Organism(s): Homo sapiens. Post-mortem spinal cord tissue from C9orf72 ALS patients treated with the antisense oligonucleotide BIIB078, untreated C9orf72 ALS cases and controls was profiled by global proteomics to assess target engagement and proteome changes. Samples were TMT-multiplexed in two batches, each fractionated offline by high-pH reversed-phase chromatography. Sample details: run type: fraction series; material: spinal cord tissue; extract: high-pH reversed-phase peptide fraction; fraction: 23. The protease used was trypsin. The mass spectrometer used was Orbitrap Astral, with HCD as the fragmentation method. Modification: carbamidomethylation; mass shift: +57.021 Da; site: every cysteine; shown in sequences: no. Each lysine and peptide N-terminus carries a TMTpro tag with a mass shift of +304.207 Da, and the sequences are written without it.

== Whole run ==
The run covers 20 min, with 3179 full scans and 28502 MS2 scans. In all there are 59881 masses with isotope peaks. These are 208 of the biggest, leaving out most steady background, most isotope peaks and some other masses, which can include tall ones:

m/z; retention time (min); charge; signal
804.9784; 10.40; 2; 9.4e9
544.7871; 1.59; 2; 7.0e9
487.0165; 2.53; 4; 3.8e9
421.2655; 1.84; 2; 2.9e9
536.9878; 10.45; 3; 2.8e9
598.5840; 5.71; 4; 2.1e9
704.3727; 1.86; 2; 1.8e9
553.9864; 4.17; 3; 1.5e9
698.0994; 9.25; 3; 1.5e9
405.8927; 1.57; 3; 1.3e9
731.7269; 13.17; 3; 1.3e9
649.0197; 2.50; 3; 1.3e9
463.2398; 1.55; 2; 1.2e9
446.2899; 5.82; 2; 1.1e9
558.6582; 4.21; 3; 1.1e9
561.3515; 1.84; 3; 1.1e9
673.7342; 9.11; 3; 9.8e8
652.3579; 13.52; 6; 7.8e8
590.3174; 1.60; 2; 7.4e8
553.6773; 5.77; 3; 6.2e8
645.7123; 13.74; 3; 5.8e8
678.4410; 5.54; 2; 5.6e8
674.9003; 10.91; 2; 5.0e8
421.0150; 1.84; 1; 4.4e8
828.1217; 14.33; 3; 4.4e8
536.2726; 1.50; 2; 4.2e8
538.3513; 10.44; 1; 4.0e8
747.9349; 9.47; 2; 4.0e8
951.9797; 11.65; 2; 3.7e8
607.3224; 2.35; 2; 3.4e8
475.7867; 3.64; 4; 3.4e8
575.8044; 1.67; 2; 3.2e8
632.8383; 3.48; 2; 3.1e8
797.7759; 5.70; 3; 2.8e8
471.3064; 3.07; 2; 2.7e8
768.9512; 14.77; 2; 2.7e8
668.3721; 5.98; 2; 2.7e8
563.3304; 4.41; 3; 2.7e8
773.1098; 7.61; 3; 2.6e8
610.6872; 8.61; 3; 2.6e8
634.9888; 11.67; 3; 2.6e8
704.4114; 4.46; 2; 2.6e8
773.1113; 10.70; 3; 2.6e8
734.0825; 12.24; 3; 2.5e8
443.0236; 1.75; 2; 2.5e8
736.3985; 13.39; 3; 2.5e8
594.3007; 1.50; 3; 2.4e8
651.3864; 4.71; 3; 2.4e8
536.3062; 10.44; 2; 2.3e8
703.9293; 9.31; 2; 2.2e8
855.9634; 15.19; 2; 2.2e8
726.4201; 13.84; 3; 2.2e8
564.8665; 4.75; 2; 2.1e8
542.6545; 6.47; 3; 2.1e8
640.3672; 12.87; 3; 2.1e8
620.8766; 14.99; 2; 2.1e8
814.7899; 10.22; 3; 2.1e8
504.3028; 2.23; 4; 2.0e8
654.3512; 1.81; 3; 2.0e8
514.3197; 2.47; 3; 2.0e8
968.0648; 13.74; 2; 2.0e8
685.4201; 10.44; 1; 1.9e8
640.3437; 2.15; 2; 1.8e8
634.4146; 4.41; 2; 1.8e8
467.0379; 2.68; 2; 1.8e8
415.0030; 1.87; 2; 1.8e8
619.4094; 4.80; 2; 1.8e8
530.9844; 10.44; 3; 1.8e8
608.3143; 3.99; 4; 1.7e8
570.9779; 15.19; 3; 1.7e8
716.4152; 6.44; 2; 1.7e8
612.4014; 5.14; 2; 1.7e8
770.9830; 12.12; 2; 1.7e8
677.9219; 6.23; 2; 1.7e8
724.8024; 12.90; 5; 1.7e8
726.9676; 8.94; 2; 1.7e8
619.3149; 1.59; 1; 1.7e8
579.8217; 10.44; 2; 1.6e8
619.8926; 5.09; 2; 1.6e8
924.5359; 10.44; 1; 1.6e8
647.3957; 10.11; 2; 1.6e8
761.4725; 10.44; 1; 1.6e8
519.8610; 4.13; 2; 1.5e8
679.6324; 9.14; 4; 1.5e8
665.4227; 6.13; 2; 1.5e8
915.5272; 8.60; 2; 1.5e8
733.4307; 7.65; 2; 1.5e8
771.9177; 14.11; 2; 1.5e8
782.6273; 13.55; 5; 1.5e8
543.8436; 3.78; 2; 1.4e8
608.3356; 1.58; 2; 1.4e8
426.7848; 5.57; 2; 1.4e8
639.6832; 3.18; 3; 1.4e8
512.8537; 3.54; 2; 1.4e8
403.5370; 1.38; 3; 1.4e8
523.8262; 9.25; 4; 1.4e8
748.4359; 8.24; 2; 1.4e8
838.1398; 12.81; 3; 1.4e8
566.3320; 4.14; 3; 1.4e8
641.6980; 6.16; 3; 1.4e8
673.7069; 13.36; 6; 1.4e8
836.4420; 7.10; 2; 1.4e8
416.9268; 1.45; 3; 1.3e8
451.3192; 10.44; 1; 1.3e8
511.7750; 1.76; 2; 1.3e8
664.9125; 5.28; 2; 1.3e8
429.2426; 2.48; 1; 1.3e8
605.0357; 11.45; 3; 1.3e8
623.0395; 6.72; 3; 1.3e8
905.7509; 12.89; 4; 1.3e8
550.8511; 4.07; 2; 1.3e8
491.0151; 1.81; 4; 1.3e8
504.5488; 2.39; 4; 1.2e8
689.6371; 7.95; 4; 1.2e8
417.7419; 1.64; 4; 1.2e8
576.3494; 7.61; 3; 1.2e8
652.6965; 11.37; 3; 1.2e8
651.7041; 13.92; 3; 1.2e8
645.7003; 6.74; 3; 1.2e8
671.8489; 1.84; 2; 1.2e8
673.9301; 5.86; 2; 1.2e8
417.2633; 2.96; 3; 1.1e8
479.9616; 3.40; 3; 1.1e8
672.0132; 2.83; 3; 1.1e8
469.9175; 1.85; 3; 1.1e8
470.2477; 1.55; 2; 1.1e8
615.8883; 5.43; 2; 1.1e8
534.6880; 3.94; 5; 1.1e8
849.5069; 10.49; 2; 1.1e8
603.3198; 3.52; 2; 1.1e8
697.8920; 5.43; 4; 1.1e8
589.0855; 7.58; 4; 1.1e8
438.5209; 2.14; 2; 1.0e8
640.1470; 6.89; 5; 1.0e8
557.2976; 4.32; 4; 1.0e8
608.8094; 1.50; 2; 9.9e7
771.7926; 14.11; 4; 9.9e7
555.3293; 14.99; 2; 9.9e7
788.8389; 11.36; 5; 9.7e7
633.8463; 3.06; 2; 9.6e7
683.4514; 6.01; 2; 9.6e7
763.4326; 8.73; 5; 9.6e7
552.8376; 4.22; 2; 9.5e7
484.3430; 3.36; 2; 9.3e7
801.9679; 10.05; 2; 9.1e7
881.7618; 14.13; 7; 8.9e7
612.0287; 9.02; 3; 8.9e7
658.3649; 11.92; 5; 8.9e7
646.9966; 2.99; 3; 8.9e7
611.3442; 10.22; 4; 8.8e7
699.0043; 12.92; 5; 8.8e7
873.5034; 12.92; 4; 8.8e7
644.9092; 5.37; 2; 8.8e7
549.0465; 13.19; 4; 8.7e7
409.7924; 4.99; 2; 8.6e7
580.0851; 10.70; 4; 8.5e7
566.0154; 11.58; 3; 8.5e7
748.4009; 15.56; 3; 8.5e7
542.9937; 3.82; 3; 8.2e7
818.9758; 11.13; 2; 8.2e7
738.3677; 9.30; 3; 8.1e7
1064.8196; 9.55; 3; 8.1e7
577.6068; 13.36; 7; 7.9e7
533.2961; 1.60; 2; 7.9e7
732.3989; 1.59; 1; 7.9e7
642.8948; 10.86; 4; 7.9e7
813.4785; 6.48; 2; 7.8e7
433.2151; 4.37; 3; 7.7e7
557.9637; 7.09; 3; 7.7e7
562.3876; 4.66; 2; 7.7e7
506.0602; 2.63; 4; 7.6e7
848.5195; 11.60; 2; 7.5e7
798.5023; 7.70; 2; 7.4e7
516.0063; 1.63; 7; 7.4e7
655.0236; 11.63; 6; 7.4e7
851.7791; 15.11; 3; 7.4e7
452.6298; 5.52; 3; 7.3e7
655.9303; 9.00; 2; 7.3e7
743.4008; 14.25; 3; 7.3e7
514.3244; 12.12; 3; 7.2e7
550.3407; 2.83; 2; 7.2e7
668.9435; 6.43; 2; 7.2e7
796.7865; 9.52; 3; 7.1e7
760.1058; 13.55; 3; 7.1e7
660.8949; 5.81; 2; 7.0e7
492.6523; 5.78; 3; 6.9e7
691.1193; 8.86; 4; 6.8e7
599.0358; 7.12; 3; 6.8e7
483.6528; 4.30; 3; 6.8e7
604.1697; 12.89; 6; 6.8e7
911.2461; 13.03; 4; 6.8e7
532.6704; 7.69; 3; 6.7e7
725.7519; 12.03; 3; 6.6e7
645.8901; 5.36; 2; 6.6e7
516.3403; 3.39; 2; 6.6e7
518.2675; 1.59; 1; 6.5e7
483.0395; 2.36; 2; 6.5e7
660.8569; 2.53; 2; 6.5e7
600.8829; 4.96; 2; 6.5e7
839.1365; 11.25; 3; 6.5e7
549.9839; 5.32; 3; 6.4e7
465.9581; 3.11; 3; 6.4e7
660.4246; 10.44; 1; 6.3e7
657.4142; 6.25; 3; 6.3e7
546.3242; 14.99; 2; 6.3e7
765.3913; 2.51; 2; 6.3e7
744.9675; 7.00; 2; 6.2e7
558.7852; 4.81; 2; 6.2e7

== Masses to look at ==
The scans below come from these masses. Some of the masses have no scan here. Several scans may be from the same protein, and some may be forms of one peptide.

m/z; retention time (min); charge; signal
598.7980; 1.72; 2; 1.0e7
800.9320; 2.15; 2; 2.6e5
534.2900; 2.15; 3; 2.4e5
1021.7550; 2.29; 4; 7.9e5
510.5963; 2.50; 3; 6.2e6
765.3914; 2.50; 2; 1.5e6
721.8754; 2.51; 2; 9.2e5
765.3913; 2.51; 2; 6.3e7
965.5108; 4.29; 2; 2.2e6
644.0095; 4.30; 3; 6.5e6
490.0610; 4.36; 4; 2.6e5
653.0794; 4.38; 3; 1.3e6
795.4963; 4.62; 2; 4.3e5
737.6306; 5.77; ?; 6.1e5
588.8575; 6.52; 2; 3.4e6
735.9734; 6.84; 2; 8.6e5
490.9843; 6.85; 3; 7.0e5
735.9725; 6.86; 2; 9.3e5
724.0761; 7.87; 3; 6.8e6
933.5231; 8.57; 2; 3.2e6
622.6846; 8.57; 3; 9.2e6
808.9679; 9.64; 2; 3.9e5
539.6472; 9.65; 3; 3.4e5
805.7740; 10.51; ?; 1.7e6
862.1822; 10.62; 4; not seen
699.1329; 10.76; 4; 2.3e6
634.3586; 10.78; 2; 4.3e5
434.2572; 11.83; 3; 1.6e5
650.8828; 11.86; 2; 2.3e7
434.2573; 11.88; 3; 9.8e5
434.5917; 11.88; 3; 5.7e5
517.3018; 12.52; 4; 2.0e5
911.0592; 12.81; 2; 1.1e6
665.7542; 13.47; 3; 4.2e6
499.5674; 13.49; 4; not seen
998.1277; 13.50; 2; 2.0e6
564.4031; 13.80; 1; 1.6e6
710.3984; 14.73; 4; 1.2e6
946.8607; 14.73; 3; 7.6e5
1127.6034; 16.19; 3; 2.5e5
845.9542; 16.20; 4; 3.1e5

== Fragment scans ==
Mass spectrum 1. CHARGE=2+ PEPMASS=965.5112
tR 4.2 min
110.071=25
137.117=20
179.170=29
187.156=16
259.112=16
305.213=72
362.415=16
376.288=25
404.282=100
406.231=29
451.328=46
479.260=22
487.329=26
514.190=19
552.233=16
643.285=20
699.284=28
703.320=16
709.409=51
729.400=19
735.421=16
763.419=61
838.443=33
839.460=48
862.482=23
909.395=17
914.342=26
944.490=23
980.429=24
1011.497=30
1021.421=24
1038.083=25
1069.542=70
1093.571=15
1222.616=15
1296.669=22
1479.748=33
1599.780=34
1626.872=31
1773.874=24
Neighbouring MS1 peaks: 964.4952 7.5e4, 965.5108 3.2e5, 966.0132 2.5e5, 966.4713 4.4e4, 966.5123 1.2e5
Interpreted peaks: 305.213: intact tag | 376.288: a1 | 404.282: b1 | 451.328: y1 | 487.329: b2-H2O | 709.409: y3 | 735.421: a4 | 763.419: b4 | 838.443: y4 | 862.482: b5 | 1296.669: y8
Matches:
- VTEEVTEEEEK (99%)
From: Neurofilament heavy polypeptide (NEFH, P12036)

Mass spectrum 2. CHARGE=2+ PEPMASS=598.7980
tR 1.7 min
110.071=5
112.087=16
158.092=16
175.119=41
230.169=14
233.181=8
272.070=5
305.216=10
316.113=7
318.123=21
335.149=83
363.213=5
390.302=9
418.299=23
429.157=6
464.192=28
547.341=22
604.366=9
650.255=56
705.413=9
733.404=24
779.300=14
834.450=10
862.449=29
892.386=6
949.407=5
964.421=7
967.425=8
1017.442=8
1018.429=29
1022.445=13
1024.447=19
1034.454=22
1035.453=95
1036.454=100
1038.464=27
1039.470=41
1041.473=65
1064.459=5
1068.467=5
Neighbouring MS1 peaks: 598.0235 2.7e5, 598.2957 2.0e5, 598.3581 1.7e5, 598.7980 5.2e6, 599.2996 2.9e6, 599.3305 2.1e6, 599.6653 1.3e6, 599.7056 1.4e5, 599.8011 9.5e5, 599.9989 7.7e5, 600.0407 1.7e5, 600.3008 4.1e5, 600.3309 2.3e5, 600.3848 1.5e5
Interpreted peaks: 112.087: immonium R-NH3 | 158.092: y1-NH3 | 175.119: y1 | 305.216: intact tag | 316.113: internal EGE | 318.123: y2-NH3 | 335.149: y2 | 390.302: a1 | 418.299: b1 | 464.192: y3 | 547.341: b2 | 604.366: b3 | 650.255: y5 | 705.413: a4 | 733.404: b4 | 779.300: y6 | 834.450: a5 | 862.449: b5
Matches:
- LEGEECR (99%)
From: Neurofilament heavy polypeptide (NEFH, P12036) (or a close relative)

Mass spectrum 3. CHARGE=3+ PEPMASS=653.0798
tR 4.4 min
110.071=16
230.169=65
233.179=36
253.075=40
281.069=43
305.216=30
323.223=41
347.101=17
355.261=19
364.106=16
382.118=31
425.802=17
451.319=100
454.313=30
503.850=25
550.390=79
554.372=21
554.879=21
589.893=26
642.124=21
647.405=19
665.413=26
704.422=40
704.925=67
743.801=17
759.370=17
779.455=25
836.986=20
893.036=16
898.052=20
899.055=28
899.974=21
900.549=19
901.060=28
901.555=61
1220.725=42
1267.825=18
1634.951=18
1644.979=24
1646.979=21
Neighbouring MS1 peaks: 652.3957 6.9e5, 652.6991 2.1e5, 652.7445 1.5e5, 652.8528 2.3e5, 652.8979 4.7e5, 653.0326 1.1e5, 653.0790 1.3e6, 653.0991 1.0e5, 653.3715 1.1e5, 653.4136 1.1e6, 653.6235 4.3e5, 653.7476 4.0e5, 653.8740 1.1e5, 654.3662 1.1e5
Interpreted peaks: 305.216: intact tag | 425.802: b2 2+ | 451.319: y1 | 454.313: b3 2+ | 503.850: b4 2+ | 550.390: y2 | 554.372: b5 2+ | 589.893: b6 2+ | 647.405: parent-NH3 3+ | 665.413: y3 | 704.422: b8 2+ | 704.925: b8 2+ isotope | 779.455: y4 | 1220.725: y9
Matches:
- KLGVTANDVK (99%)
From: Malate dehydrogenase, cytoplasmic (MDH1, P40925)

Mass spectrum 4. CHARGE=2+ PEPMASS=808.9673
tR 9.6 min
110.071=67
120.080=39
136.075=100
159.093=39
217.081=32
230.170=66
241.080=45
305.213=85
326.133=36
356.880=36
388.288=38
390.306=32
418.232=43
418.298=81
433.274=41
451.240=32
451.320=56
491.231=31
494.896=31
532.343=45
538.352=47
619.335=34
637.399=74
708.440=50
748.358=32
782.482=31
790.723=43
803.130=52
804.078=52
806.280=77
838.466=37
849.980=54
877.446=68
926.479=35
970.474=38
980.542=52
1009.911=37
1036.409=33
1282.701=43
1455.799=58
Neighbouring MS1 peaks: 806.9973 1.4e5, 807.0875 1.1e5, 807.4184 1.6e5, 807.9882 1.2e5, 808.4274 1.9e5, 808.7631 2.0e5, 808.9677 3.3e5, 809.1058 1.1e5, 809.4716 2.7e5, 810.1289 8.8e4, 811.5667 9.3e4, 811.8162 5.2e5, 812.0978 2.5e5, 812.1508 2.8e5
Interpreted peaks: 120.080: immonium F | 159.093: immonium W | 305.213: intact tag | 390.306: a1 | 418.298: b1 | 451.320: y1 | 637.399: y2 | 708.440: y3 | 838.466: b5 | 980.542: b7
Matches:
- IFGSEAAWK (99%)
From: Very long-chain specific acyl-CoA dehydrogenase, mitochondrial (ACADVL, P49748)

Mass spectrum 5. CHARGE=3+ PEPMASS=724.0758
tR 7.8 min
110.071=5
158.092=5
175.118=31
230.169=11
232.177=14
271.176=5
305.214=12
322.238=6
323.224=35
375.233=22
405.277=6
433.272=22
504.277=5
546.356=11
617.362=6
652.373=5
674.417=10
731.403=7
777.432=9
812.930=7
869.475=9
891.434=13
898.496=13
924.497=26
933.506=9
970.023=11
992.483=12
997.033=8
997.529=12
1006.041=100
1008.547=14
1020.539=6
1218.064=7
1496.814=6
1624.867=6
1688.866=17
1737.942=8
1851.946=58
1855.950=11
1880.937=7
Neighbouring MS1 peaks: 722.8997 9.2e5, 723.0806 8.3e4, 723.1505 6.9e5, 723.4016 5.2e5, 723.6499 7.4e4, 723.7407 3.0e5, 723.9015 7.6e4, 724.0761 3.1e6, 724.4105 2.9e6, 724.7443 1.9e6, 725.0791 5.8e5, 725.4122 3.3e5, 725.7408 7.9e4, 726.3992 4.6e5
Interpreted peaks: 110.071: immonium H | 158.092: y1-NH3 | 175.118: y1 | 305.214: intact tag | 375.233: y3 | 405.277: a2 | 433.272: b2 | 504.277: y4 | 546.356: b3 | 812.930: y16 2+ | 869.475: y17 2+ | 898.496: b16 2+ | 1624.867: y16 | 1737.942: y17
Matches:
- AGLGSGLSLSGLVHP[Oxidation]ELSR (30%)
- AGLGSGLSLSGLVH[Oxidation]PELSR (10%)
From: Very long-chain specific acyl-CoA dehydrogenase, mitochondrial (ACADVL, P49748), if the peptide is right

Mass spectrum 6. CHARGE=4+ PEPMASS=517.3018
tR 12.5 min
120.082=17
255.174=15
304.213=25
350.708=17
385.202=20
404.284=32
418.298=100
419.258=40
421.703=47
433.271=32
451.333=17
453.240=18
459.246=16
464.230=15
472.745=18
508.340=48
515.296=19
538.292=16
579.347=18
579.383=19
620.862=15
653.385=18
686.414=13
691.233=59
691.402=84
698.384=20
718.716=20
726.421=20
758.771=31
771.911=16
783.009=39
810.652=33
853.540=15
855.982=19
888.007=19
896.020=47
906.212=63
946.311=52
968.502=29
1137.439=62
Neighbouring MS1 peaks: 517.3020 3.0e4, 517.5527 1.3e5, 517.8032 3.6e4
Interpreted peaks: 120.082: immonium F | 419.258: b1 | 508.340: y2 | 579.383: y3 | 691.402: y4-NH3
Matches:
- NPFGNAGLLLGEAGK (45%)
From: Very long-chain specific acyl-CoA dehydrogenase, mitochondrial (ACADVL, P49748), if the peptide is right

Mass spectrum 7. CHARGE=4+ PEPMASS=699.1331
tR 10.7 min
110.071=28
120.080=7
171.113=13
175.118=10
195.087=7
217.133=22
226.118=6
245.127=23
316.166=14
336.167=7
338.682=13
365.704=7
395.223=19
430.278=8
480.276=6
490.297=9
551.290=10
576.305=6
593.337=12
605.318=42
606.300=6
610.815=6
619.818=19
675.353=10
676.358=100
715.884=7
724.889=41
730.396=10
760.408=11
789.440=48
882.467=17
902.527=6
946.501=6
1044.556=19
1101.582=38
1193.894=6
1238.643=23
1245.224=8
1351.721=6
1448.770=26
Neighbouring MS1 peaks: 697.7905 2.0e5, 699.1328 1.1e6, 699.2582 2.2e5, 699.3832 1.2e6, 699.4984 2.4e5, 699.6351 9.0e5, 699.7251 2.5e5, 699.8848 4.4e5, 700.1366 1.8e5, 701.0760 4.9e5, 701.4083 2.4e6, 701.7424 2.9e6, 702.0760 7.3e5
Interpreted peaks: 110.071: immonium H | 120.080: immonium F | 171.113: internal LG | 175.118: y1 | 195.087: internal HG | 217.133: internal PF-CO | 226.118: internal GAP | 245.127: internal PF | 316.166: internal APF | 365.704: y6 2+ | 430.278: y4 | 490.297: b3 | 551.290: y11 2+ | 576.305: y5-NH3 | 593.337: y5 | 605.318: b4 | 610.815: y12-H2O 2+ | 619.818: y12 2+ | 676.358: b5 | 715.884: y14-H2O 2+ | 724.889: y14 2+ | 730.396: y6 | 760.408: y15 2+ | 789.440: b6 | 882.467: y17 2+ | 902.527: b7 | 946.501: y19 2+ | 1044.556: y10 | 1101.582: y11 | 1238.643: y12 | 1351.721: y13 | 1448.770: y14
Matches:
- GGADALLGAPFAPLHGGGSLHYALAR (99%)
From: Neurofilament heavy polypeptide (NEFH, P12036)

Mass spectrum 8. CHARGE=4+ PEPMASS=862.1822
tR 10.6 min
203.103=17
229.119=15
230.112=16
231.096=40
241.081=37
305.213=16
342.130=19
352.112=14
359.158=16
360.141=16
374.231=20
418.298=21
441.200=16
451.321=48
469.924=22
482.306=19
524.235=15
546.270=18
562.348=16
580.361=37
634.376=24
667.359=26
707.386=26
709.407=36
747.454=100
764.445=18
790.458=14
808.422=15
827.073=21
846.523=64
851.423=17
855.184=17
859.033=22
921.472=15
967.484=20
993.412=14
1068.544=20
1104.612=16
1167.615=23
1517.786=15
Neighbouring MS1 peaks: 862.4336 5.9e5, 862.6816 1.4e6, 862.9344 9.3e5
Interpreted peaks: 203.103: internal TE-CO | 229.119: internal VE | 230.112: internal QT | 231.096: internal TE | 305.213: intact tag | 342.130: internal TEE-H2O | 359.158: internal EQT | 360.141: internal TEE | 451.321: y1 | 562.348: y2-H2O | 580.361: y2 | 634.376: b3 | 709.407: y3 | 747.454: b4 | 846.523: b5 | 967.484: y5 | 1068.544: y6 | 1104.612: b7 | 1167.615: y7
Matches:
- ETVIVEEQTEETQVTEEVTEEEEK (90%)
From: Neurofilament heavy polypeptide (NEFH, P12036)

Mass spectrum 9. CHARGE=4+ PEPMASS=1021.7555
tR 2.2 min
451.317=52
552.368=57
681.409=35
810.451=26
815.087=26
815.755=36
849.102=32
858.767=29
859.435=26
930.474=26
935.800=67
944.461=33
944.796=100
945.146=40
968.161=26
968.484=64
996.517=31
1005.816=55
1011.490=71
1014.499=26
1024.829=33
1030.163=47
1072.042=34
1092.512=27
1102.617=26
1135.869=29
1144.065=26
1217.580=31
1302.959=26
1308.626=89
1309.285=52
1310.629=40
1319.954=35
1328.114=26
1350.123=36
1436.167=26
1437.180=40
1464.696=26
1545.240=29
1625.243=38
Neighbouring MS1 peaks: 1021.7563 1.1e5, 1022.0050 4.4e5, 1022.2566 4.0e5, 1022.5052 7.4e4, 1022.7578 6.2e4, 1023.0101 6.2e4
Interpreted peaks: 451.317: y1 | 552.368: y2 | 681.409: y3 | 810.451: y4 | 944.461: b17 3+ | 944.796: b17 3+ isotope | 968.161: b18 3+ | 996.517: y6 | 1030.163: b20 3+ | 1217.580: y25 3+ | 1436.167: y21-H2O 2+
Matches:
- EAKEEEGKEEEGGEEEEAEGGEEETK (90%)
From: Neurofilament heavy polypeptide (NEFH, P12036)

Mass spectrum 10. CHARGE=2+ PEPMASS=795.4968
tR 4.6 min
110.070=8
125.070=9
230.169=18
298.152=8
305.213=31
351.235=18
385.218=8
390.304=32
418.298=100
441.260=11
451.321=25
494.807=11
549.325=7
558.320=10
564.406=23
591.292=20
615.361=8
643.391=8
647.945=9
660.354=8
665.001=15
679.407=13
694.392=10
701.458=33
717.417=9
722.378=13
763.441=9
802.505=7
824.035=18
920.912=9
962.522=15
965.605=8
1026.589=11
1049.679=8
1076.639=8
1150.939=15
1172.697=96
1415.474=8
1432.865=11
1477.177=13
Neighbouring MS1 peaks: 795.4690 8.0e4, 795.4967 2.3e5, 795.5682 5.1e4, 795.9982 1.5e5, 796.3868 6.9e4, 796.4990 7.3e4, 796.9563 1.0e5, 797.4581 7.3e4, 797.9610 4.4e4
Interpreted peaks: 110.070: immonium H | 305.213: intact tag | 390.304: a1 | 418.298: b1 | 451.321: y1 | 494.807: y6 2+ | 564.406: y2 | 701.458: b4 | 802.505: y4 | 1026.589: b7 | 1172.697: y8
Matches:
- IPSVSTHIK (99%)
From: Neurofilament heavy polypeptide (NEFH, P12036)

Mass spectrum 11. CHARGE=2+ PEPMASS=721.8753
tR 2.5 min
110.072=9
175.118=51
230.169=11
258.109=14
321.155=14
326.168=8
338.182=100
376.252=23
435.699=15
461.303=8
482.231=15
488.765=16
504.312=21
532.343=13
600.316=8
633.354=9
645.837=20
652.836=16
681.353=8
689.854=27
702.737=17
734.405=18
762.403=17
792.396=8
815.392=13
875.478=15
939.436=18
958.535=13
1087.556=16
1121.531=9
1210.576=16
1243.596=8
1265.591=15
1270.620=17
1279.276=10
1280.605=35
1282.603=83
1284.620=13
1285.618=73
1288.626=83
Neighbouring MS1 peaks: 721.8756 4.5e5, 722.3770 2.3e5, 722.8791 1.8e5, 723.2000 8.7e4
Interpreted peaks: 175.118: y1 | 321.155: y2-NH3 | 338.182: y2 | 376.252: b1 | 504.312: b2 | 633.354: b3 | 681.353: y5 | 762.403: b4 | 792.396: y6-H2O | 875.478: b5 | 939.436: y7 | 958.535: b6-H2O | 1087.556: b7-H2O
Matches:
- AQEEITEYR (99%)
From: Neurofilament heavy polypeptide (NEFH, P12036)

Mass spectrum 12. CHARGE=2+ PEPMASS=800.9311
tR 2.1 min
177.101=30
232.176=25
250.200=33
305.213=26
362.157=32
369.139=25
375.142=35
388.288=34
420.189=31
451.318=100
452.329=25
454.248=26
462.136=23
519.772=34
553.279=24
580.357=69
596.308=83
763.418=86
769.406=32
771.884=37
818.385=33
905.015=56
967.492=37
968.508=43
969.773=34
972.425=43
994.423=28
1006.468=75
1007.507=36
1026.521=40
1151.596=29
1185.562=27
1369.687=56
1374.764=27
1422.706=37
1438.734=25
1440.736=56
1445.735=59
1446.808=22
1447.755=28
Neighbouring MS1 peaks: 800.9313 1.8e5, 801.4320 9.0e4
Compared with scan 8, the neutral mass is about 1844.85 Da lighter. Shared peaks include that scan's y1, y2 and y5.
Interpreted peaks: 305.213: intact tag | 451.318: y1 | 580.357: y2 | 763.418: b4 | 967.492: y5
Matches:
- EVTEEEEK (98%)
From: Neurofilament heavy polypeptide (NEFH, P12036)

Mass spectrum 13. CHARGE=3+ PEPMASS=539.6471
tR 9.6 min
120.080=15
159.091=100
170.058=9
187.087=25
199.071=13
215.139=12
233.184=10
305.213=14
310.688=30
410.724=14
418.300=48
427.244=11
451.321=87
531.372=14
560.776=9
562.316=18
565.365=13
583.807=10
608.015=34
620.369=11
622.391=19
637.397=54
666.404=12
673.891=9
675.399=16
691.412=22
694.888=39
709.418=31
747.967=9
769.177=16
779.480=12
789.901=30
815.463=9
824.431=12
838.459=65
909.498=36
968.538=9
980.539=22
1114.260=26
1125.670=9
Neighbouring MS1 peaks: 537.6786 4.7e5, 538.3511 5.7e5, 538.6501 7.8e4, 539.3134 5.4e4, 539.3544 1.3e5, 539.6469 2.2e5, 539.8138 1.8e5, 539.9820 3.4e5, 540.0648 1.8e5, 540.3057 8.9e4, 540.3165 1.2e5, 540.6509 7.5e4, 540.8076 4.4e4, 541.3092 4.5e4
Same neutral mass as scan 4, at another charge and at about the same time. The peaks in common include that scan's b1, b5, b7, y1 and y2.
Interpreted peaks: 120.080: immonium F | 159.091: immonium W | 305.213: intact tag | 310.688: y2-NH3 2+ | 418.300: b1 | 451.321: y1 | 565.365: b2 | 620.369: y2-NH3 | 622.391: b3 | 637.397: y2 | 691.412: b4-H2O | 709.418: b4 | 779.480: y4 | 838.459: b5 | 909.498: b6 | 980.539: b7
Matches:
- IFGSEAAWK (99%)
From: Very long-chain specific acyl-CoA dehydrogenase, mitochondrial (ACADVL, P49748)

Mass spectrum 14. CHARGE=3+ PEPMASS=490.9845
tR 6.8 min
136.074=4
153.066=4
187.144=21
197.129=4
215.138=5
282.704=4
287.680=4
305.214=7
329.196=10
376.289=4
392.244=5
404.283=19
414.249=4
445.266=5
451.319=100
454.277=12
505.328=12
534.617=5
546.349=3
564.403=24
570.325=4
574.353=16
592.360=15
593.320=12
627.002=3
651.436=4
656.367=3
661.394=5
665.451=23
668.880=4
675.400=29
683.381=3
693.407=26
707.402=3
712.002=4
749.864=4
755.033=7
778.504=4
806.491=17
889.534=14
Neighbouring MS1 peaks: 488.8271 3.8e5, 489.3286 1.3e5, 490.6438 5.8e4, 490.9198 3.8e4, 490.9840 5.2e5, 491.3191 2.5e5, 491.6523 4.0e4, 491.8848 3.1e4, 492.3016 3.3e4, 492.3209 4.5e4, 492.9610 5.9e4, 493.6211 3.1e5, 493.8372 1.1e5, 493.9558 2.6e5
Interpreted peaks: 187.144: internal TL-CO | 197.129: internal TL-H2O | 215.138: internal TL | 282.704: y2 2+ | 305.214: intact tag | 376.289: a1 | 404.283: b1 | 451.319: y1 | 505.328: b2 | 564.403: y2 | 574.353: b3-H2O | 592.360: b3 | 665.451: y3 | 675.400: b4-H2O | 693.407: b4 | 806.491: b5 | 889.534: b6-H2O
Matches:
- VTSTLTIK (99%)
From: Immunoglobulin heavy constant mu (IGHM, P01871) (or a close relative)

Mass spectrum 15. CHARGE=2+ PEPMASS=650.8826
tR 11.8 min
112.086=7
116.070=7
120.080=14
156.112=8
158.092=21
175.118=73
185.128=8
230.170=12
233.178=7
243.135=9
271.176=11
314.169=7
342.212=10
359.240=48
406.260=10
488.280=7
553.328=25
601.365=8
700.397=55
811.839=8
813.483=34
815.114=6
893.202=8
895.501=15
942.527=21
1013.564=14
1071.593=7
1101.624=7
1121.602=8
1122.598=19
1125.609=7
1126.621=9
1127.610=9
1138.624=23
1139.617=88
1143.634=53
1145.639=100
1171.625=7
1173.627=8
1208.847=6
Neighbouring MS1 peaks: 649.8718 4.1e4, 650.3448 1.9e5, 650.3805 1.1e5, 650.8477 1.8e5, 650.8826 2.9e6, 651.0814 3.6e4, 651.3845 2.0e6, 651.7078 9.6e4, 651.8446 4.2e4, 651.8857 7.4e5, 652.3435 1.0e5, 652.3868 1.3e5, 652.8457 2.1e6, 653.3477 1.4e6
Interpreted peaks: 112.086: immonium R-NH3 | 120.080: immonium F | 158.092: y1-NH3 | 175.118: y1 | 185.128: internal AL | 243.135: internal LE | 271.176: y2-NH3 | 314.169: internal LEA | 342.212: y3-NH3 | 359.240: y3 | 406.260: b1 | 488.280: y4 | 553.328: b2 | 601.365: y5 | 700.397: b3 | 813.483: b4 | 895.501: y7 | 942.527: b5 | 1013.564: b6
Matches:
- TFFLEALR (99%)
From: Haloacid dehalogenase-like hydrolase domain-containing protein 2 (HDHD2, Q9H0R4)

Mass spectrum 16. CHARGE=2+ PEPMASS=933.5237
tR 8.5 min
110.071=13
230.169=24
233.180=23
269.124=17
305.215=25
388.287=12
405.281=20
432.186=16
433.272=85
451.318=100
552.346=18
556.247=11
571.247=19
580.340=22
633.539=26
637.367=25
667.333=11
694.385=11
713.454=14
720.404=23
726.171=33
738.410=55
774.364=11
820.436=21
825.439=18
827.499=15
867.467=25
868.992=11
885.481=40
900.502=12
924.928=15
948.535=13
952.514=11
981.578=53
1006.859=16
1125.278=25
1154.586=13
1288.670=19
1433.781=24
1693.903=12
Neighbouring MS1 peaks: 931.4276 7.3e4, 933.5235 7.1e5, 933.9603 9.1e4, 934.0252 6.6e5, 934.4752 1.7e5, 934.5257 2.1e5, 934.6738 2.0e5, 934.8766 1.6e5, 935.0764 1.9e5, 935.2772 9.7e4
Interpreted peaks: 269.124: internal PGN | 305.215: intact tag | 405.281: a1 | 432.186: internal PGNY | 433.272: b1 | 451.318: y1 | 552.346: a2 | 580.340: b2 | 637.367: b3 | 713.454: y3 | 720.404: b4-H2O | 738.410: b4 | 827.499: y4 | 867.467: b5-H2O | 885.481: b5 | 981.578: y6 | 1433.781: y10
Matches:
- QFGTFPGNYVK (99%)
From: Sorbin and SH3 domain-containing protein 1 (SORBS1, Q9BX66)

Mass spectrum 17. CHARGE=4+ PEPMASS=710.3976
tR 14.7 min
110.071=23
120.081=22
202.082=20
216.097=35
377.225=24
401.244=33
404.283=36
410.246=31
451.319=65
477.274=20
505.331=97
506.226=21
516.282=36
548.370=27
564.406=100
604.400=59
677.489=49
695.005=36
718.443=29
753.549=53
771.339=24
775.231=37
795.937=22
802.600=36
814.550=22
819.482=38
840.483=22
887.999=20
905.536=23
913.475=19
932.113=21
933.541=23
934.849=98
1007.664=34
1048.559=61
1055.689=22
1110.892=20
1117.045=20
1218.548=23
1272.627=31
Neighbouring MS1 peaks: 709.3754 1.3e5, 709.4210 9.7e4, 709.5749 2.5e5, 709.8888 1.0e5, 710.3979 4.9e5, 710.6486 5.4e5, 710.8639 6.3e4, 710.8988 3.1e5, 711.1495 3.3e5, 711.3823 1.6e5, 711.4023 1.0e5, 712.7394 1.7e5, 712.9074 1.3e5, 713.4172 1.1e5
Interpreted peaks: 110.071: immonium H | 216.097: internal NT | 404.283: b1 | 451.319: y1 | 505.331: b2 | 506.226: internal LNDY | 564.406: y2 | 604.400: b3 | 677.489: y3 | 718.443: b4 | 814.550: y4 | 819.482: b5 | 887.999: y12 2+ | 905.536: a6 | 933.541: b6 | 1055.689: y6
Matches:
- VTVNTNMVDLNDYLQHILK (99%)
From: Coatomer subunit beta (COPB1, P53618)

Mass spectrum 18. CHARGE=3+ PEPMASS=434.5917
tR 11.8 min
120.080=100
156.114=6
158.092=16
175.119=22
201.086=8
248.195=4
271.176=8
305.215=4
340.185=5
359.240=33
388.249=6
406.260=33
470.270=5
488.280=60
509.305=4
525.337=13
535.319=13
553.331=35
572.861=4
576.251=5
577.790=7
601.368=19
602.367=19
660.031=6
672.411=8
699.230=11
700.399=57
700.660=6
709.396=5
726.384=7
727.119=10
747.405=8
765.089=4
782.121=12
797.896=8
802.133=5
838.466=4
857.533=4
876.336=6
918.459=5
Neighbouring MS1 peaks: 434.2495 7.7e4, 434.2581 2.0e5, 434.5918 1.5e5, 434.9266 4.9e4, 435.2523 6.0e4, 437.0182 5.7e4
Interpreted peaks: 120.080: immonium F | 158.092: y1-NH3 | 175.119: y1 | 201.086: internal EA | 271.176: y2-NH3 | 305.215: intact tag | 359.240: y3 | 406.260: b1 | 470.270: y4-H2O | 488.280: y4 | 525.337: a2 | 535.319: b2-H2O | 553.331: b2 | 601.368: y5 | 602.367: y5 isotope | 672.411: a3 | 700.399: b3
Matches:
- TFFLEALR at M+1 (99%)
From: Haloacid dehalogenase-like hydrolase domain-containing protein 2 (HDHD2, Q9H0R4)

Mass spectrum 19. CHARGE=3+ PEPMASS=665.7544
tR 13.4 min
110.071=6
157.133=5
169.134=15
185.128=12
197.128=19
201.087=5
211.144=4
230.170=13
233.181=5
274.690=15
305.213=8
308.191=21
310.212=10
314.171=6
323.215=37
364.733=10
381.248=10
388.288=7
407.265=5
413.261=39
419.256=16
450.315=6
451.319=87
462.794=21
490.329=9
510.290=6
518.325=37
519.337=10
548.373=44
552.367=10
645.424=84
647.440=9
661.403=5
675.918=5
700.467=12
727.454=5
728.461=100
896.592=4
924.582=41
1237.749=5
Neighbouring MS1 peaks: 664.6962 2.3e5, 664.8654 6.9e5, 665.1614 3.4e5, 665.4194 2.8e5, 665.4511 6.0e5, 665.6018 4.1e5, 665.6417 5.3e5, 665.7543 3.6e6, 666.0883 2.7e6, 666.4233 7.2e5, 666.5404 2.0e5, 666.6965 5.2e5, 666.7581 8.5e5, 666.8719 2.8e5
Interpreted peaks: 157.133: internal IA-CO | 169.134: internal VP-CO | 185.128: internal IA | 197.128: internal VP | 201.087: internal AE | 211.144: internal PL | 274.690: y2 2+ | 305.213: intact tag | 310.212: internal VPL | 314.171: internal IAE | 323.215: y3 2+ | 381.248: internal PVIA | 407.265: internal VPLP | 419.256: b1 | 451.319: y1 | 490.329: a2 | 510.290: internal PVIAE | 518.325: b2 | 548.373: y2 | 645.424: y3 | 700.467: a4 | 728.461: b4 | 896.592: a6 | 924.582: b6 | 1237.749: b9
Matches:
- NVPLPVIAELPPK (99%)
From: Immunoglobulin heavy constant mu (IGHM, P01871) (or a close relative)

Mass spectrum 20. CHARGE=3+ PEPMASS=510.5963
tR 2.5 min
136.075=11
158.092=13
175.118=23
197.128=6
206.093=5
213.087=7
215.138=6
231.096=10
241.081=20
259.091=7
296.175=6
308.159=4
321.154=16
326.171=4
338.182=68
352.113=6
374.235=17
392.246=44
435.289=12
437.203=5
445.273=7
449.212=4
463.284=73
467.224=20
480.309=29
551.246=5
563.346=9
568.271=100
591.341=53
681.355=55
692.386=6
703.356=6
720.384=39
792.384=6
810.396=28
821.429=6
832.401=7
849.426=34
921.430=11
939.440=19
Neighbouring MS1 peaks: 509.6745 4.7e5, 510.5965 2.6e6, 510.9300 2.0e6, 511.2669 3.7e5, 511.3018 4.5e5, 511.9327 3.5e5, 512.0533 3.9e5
Compared with scan 11, this peptide measures about 87.03 Da heavier. The two peak together, so the shorter may have broken off the longer in the ion source. The peaks in common include scan 11's y1, y2, y5 and y7. Shifted by that mass: that scan's b1 to 463.284 (b2 here), b2 to 591.341 (b3 here), b3 to 720.384 (b4 here), b4 to 849.426 (b5 here).
Interpreted peaks: 136.075: immonium Y | 158.092: y1-NH3 | 175.118: y1 | 197.128: internal IT-H2O | 213.087: internal TE-H2O | 215.138: internal IT | 231.096: internal TE | 241.081: internal EE-H2O | 259.091: internal EE | 321.154: y2-NH3 | 338.182: y2 | 392.246: b1 | 435.289: a2 | 445.273: b2-H2O | 449.212: y3-H2O | 463.284: b2 | 467.224: y3 | 551.246: y4-NH3 | 563.346: a3 | 568.271: y4 | 591.341: b3 | 681.355: y5 | 692.386: a4 | 703.356: b4-NH3 | 720.384: b4 | 792.384: y6-H2O | 810.396: y6 | 821.429: a5 | 832.401: b5-NH3 | 849.426: b5 | 921.430: y7-H2O | 939.440: y7
Matches:
- SAQEEITEYR (99%)
From: Neurofilament heavy polypeptide (NEFH, P12036)

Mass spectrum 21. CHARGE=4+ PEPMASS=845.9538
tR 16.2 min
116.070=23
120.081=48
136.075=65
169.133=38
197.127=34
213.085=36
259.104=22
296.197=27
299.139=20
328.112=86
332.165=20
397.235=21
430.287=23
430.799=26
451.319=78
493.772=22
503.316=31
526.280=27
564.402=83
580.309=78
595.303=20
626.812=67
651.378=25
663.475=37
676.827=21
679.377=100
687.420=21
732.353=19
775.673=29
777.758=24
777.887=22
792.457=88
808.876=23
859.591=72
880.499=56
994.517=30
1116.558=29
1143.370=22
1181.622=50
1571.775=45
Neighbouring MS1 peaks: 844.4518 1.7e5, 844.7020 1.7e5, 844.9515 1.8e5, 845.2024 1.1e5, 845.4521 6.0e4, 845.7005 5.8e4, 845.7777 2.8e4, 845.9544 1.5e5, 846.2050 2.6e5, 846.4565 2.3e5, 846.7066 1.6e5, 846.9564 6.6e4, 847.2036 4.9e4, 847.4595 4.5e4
Interpreted peaks: 120.081: immonium F | 136.075: immonium Y | 169.133: internal VP-CO | 197.127: internal VP | 213.085: internal PD | 259.104: internal GNS | 296.197: internal PVV | 328.112: internal PDD | 451.319: y1 | 564.402: y2 | 580.309: b3 | 651.378: a4 | 663.475: y3 | 679.377: b4 | 792.457: b5 | 859.591: y5 | 994.517: b7 | 1571.775: b13
Matches:
- SMGVISDGNSYGVPDDLLYSFPVVIK (90%)
From: Malate dehydrogenase, cytoplasmic (MDH1, P40925)

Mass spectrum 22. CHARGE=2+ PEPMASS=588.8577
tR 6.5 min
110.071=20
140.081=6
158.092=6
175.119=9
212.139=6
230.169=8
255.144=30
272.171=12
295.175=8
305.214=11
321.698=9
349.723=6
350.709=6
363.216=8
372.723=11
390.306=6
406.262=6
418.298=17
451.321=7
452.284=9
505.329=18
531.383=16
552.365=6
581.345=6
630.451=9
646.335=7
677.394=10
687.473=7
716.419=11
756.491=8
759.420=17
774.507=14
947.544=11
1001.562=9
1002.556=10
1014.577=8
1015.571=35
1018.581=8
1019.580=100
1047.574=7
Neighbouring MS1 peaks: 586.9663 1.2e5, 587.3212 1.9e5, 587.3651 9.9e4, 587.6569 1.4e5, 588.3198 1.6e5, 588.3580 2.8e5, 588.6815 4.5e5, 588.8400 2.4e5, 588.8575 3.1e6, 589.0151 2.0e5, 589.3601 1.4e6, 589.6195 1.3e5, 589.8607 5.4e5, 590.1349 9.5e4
Interpreted peaks: 158.092: y1-NH3 | 175.119: y1 | 255.144: y2-NH3 | 272.171: y2 | 305.214: intact tag | 390.306: a1 | 418.298: b1 | 531.383: b2 | 630.451: b3 | 646.335: y6 | 687.473: b4 | 756.491: b5-H2O | 759.420: y7 | 774.507: b5
Matches:
- ILVGSMPR (99%)
From: Malate dehydrogenase, cytoplasmic (MDH1, P40925)

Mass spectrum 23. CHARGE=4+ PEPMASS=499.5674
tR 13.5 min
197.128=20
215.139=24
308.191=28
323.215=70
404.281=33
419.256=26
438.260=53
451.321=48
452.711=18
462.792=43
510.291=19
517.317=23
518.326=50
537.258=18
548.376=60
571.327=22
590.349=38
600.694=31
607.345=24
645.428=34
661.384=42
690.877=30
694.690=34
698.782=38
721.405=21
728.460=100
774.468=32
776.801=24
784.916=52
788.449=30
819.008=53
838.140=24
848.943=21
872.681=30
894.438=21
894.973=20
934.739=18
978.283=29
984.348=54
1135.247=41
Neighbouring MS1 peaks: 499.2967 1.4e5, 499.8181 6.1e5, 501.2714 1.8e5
The same neutral mass as scan 19, at another charge and at about the same time. The peaks in common include scan 19's b1, b2, b4, y1, y2, y3 and y3 2+.
Interpreted peaks: 323.215: y3 2+ | 419.256: b1 | 451.321: y1 | 510.291: internal PVIAE | 518.326: b2 | 548.376: y2 | 645.428: y3 | 728.460: b4
Matches:
- NVPLPVIAELPPK (99%)
From: Immunoglobulin heavy constant mu (IGHM, P01871) (or a close relative)

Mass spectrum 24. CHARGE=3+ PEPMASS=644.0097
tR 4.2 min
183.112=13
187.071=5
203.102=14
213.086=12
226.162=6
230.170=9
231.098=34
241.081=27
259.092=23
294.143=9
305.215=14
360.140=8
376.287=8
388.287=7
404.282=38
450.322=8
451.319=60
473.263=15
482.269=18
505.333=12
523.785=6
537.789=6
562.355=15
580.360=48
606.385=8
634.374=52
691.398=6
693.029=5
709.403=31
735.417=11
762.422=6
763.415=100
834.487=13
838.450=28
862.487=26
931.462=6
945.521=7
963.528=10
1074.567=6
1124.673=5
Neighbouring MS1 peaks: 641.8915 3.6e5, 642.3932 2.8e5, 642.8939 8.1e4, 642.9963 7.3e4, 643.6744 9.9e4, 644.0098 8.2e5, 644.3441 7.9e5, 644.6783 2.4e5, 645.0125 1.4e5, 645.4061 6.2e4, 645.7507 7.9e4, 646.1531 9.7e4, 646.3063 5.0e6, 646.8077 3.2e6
The same neutral mass as scan 1, in a different charge state and at about the same time. Recurring here: scan 1's b1, b4, b5, y1, y3 and y4.
Interpreted peaks: 203.102: internal TE-CO | 213.086: internal TE-H2O | 226.162: y1 2+ | 231.098: internal TE | 241.081: internal EE-H2O | 259.092: internal EE | 305.215: intact tag | 360.140: internal TEE | 376.287: a1 | 404.282: b1 | 451.319: y1 | 505.333: b2 | 562.355: y2-H2O | 580.360: y2 | 606.385: a3 | 634.374: b3 | 691.398: y3-H2O | 709.403: y3 | 735.417: a4 | 763.415: b4 | 834.487: a5 | 838.450: y4 | 862.487: b5 | 945.521: b6-H2O | 963.528: b6 | 1074.567: b7-H2O
Matches:
- VTEEVTEEEEK (99%)
From: Neurofilament heavy polypeptide (NEFH, P12036)

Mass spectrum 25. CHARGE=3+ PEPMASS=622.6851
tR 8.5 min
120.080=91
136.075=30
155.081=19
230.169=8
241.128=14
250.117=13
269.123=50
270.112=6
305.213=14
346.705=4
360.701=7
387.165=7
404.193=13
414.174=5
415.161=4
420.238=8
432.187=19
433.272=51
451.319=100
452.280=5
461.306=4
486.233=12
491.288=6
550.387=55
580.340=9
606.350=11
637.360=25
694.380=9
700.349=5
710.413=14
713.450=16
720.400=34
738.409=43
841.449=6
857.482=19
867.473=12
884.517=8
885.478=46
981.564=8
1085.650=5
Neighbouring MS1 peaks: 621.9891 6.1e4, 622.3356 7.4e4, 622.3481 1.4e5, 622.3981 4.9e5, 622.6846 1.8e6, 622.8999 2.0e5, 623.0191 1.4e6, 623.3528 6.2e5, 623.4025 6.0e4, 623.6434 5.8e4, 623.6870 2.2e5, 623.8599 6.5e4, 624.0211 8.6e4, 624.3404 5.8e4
The same neutral mass as scan 16, at another charge and at about the same time. Shared peaks include scan 16's b1, b2, b3, b4, b5, y1, y3 and y6.
Interpreted peaks: 120.080: immonium F | 136.075: immonium Y | 155.081: internal PG | 269.123: internal PGN | 305.213: intact tag | 432.187: internal PGNY | 433.272: b1 | 451.319: y1 | 491.288: y6 2+ | 550.387: y2 | 580.340: b2 | 637.360: b3 | 710.413: a4 | 713.450: y3 | 720.400: b4-H2O | 738.409: b4 | 857.482: a5 | 867.473: b5-H2O | 884.517: y5 | 885.478: b5 | 981.564: y6
Matches:
- QFGTFPGNYVK (99%)
From: Sorbin and SH3 domain-containing protein 1 (SORBS1, Q9BX66)

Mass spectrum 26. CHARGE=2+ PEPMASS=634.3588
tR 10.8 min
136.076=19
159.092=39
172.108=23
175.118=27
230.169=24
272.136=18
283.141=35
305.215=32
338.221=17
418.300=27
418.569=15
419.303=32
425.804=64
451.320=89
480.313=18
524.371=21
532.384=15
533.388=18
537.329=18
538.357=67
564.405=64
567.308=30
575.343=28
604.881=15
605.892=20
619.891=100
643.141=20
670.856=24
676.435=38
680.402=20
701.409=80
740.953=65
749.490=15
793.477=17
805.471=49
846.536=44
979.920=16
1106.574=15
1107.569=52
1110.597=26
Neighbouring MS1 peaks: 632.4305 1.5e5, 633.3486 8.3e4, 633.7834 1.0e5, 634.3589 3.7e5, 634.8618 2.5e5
Interpreted peaks: 159.092: immonium W | 175.118: y1 | 272.136: y2-NH3 | 305.215: intact tag | 567.308: b2 | 680.402: b3 | 701.409: y5 | 793.477: b4
Matches:
- FDLIWNR (95%)
From: ATP synthase mitochondrial F1 complex assembly factor 1 (ATPAF1, Q5TC12)

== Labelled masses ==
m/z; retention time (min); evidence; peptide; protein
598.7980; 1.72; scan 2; LEGEECR; NEFH (or a close relative)
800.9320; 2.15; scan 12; EVTEEEEK; NEFH
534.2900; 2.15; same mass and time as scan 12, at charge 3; EVTEEEEK; NEFH
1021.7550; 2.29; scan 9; EAKEEEGKEEEGGEEEEAEGGEEETK; NEFH
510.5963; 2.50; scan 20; SAQEEITEYR; NEFH
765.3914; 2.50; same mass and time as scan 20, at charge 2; SAQEEITEYR; NEFH
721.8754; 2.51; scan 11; AQEEITEYR; NEFH
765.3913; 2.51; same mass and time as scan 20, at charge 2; SAQEEITEYR; NEFH
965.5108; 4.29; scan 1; VTEEVTEEEEK; NEFH
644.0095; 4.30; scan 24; VTEEVTEEEEK; NEFH
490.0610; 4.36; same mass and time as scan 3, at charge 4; KLGVTANDVK; MDH1
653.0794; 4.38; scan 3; KLGVTANDVK; MDH1
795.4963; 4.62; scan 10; IPSVSTHIK; NEFH
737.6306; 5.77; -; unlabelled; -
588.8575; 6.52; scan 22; ILVGSMPR; MDH1
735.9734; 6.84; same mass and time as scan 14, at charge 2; VTSTLTIK; IGHM (or a close relative)
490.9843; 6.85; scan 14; VTSTLTIK; IGHM (or a close relative)
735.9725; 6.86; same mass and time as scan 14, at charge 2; VTSTLTIK; IGHM (or a close relative)
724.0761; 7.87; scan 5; AGLGSGLSLSGLVHP[Oxidation]ELSR (only a guess); ACADVL, if the peptide is right
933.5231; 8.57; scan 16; QFGTFPGNYVK; SORBS1
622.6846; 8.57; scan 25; QFGTFPGNYVK; SORBS1
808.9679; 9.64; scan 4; IFGSEAAWK; ACADVL
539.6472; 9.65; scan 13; IFGSEAAWK; ACADVL
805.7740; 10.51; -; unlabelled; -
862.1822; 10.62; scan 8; ETVIVEEQTEETQVTEEVTEEEEK; NEFH
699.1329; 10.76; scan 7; GGADALLGAPFAPLHGGGSLHYALAR; NEFH
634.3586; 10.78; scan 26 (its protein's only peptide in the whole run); FDLIWNR; ATPAF1 (rests on one peptide)
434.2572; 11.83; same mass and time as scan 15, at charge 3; TFFLEALR; HDHD2
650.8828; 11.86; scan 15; TFFLEALR; HDHD2
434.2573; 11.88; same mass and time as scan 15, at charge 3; TFFLEALR; HDHD2
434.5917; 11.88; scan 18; TFFLEALR at M+1; HDHD2
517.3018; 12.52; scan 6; NPFGNAGLLLGEAGK (only a guess); ACADVL, if the peptide is right
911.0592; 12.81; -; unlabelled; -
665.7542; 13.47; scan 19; NVPLPVIAELPPK; IGHM (or a close relative)
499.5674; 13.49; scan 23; NVPLPVIAELPPK; IGHM (or a close relative)
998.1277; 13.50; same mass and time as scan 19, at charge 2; NVPLPVIAELPPK; IGHM (or a close relative)
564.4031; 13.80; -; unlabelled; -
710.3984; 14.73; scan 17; VTVNTNMVDLNDYLQHILK; COPB1
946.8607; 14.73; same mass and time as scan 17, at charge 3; VTVNTNMVDLNDYLQHILK; COPB1
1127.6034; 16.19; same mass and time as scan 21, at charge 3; SMGVISDGNSYGVPDDLLYSFPVVIK; MDH1
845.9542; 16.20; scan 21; SMGVISDGNSYGVPDDLLYSFPVVIK; MDH1

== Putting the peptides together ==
- Scans 1, 2, 7, 8, 9, 10, 11, 12, 20 and 24: 9 peptides of Neurofilament heavy polypeptide (NEFH, P12036). These scans cover residues 5-30, 313-322, 406-412, 429-437 and 453-502 of its 1020 residues. 1 of the peptides could also come from a close relative.
- Scans 3, 21 and 22: 3 peptides of Malate dehydrogenase, cytoplasmic (MDH1, P40925). These scans cover residues 85-92, 170-179 and 268-293 of its 334 residues.
- Scans 14, 19 and 23: 2 peptides of Immunoglobulin heavy constant mu (IGHM, P01871). These scans cover residues 100-112 and 178-185 of its 474 residues. Each could also come from a close relative.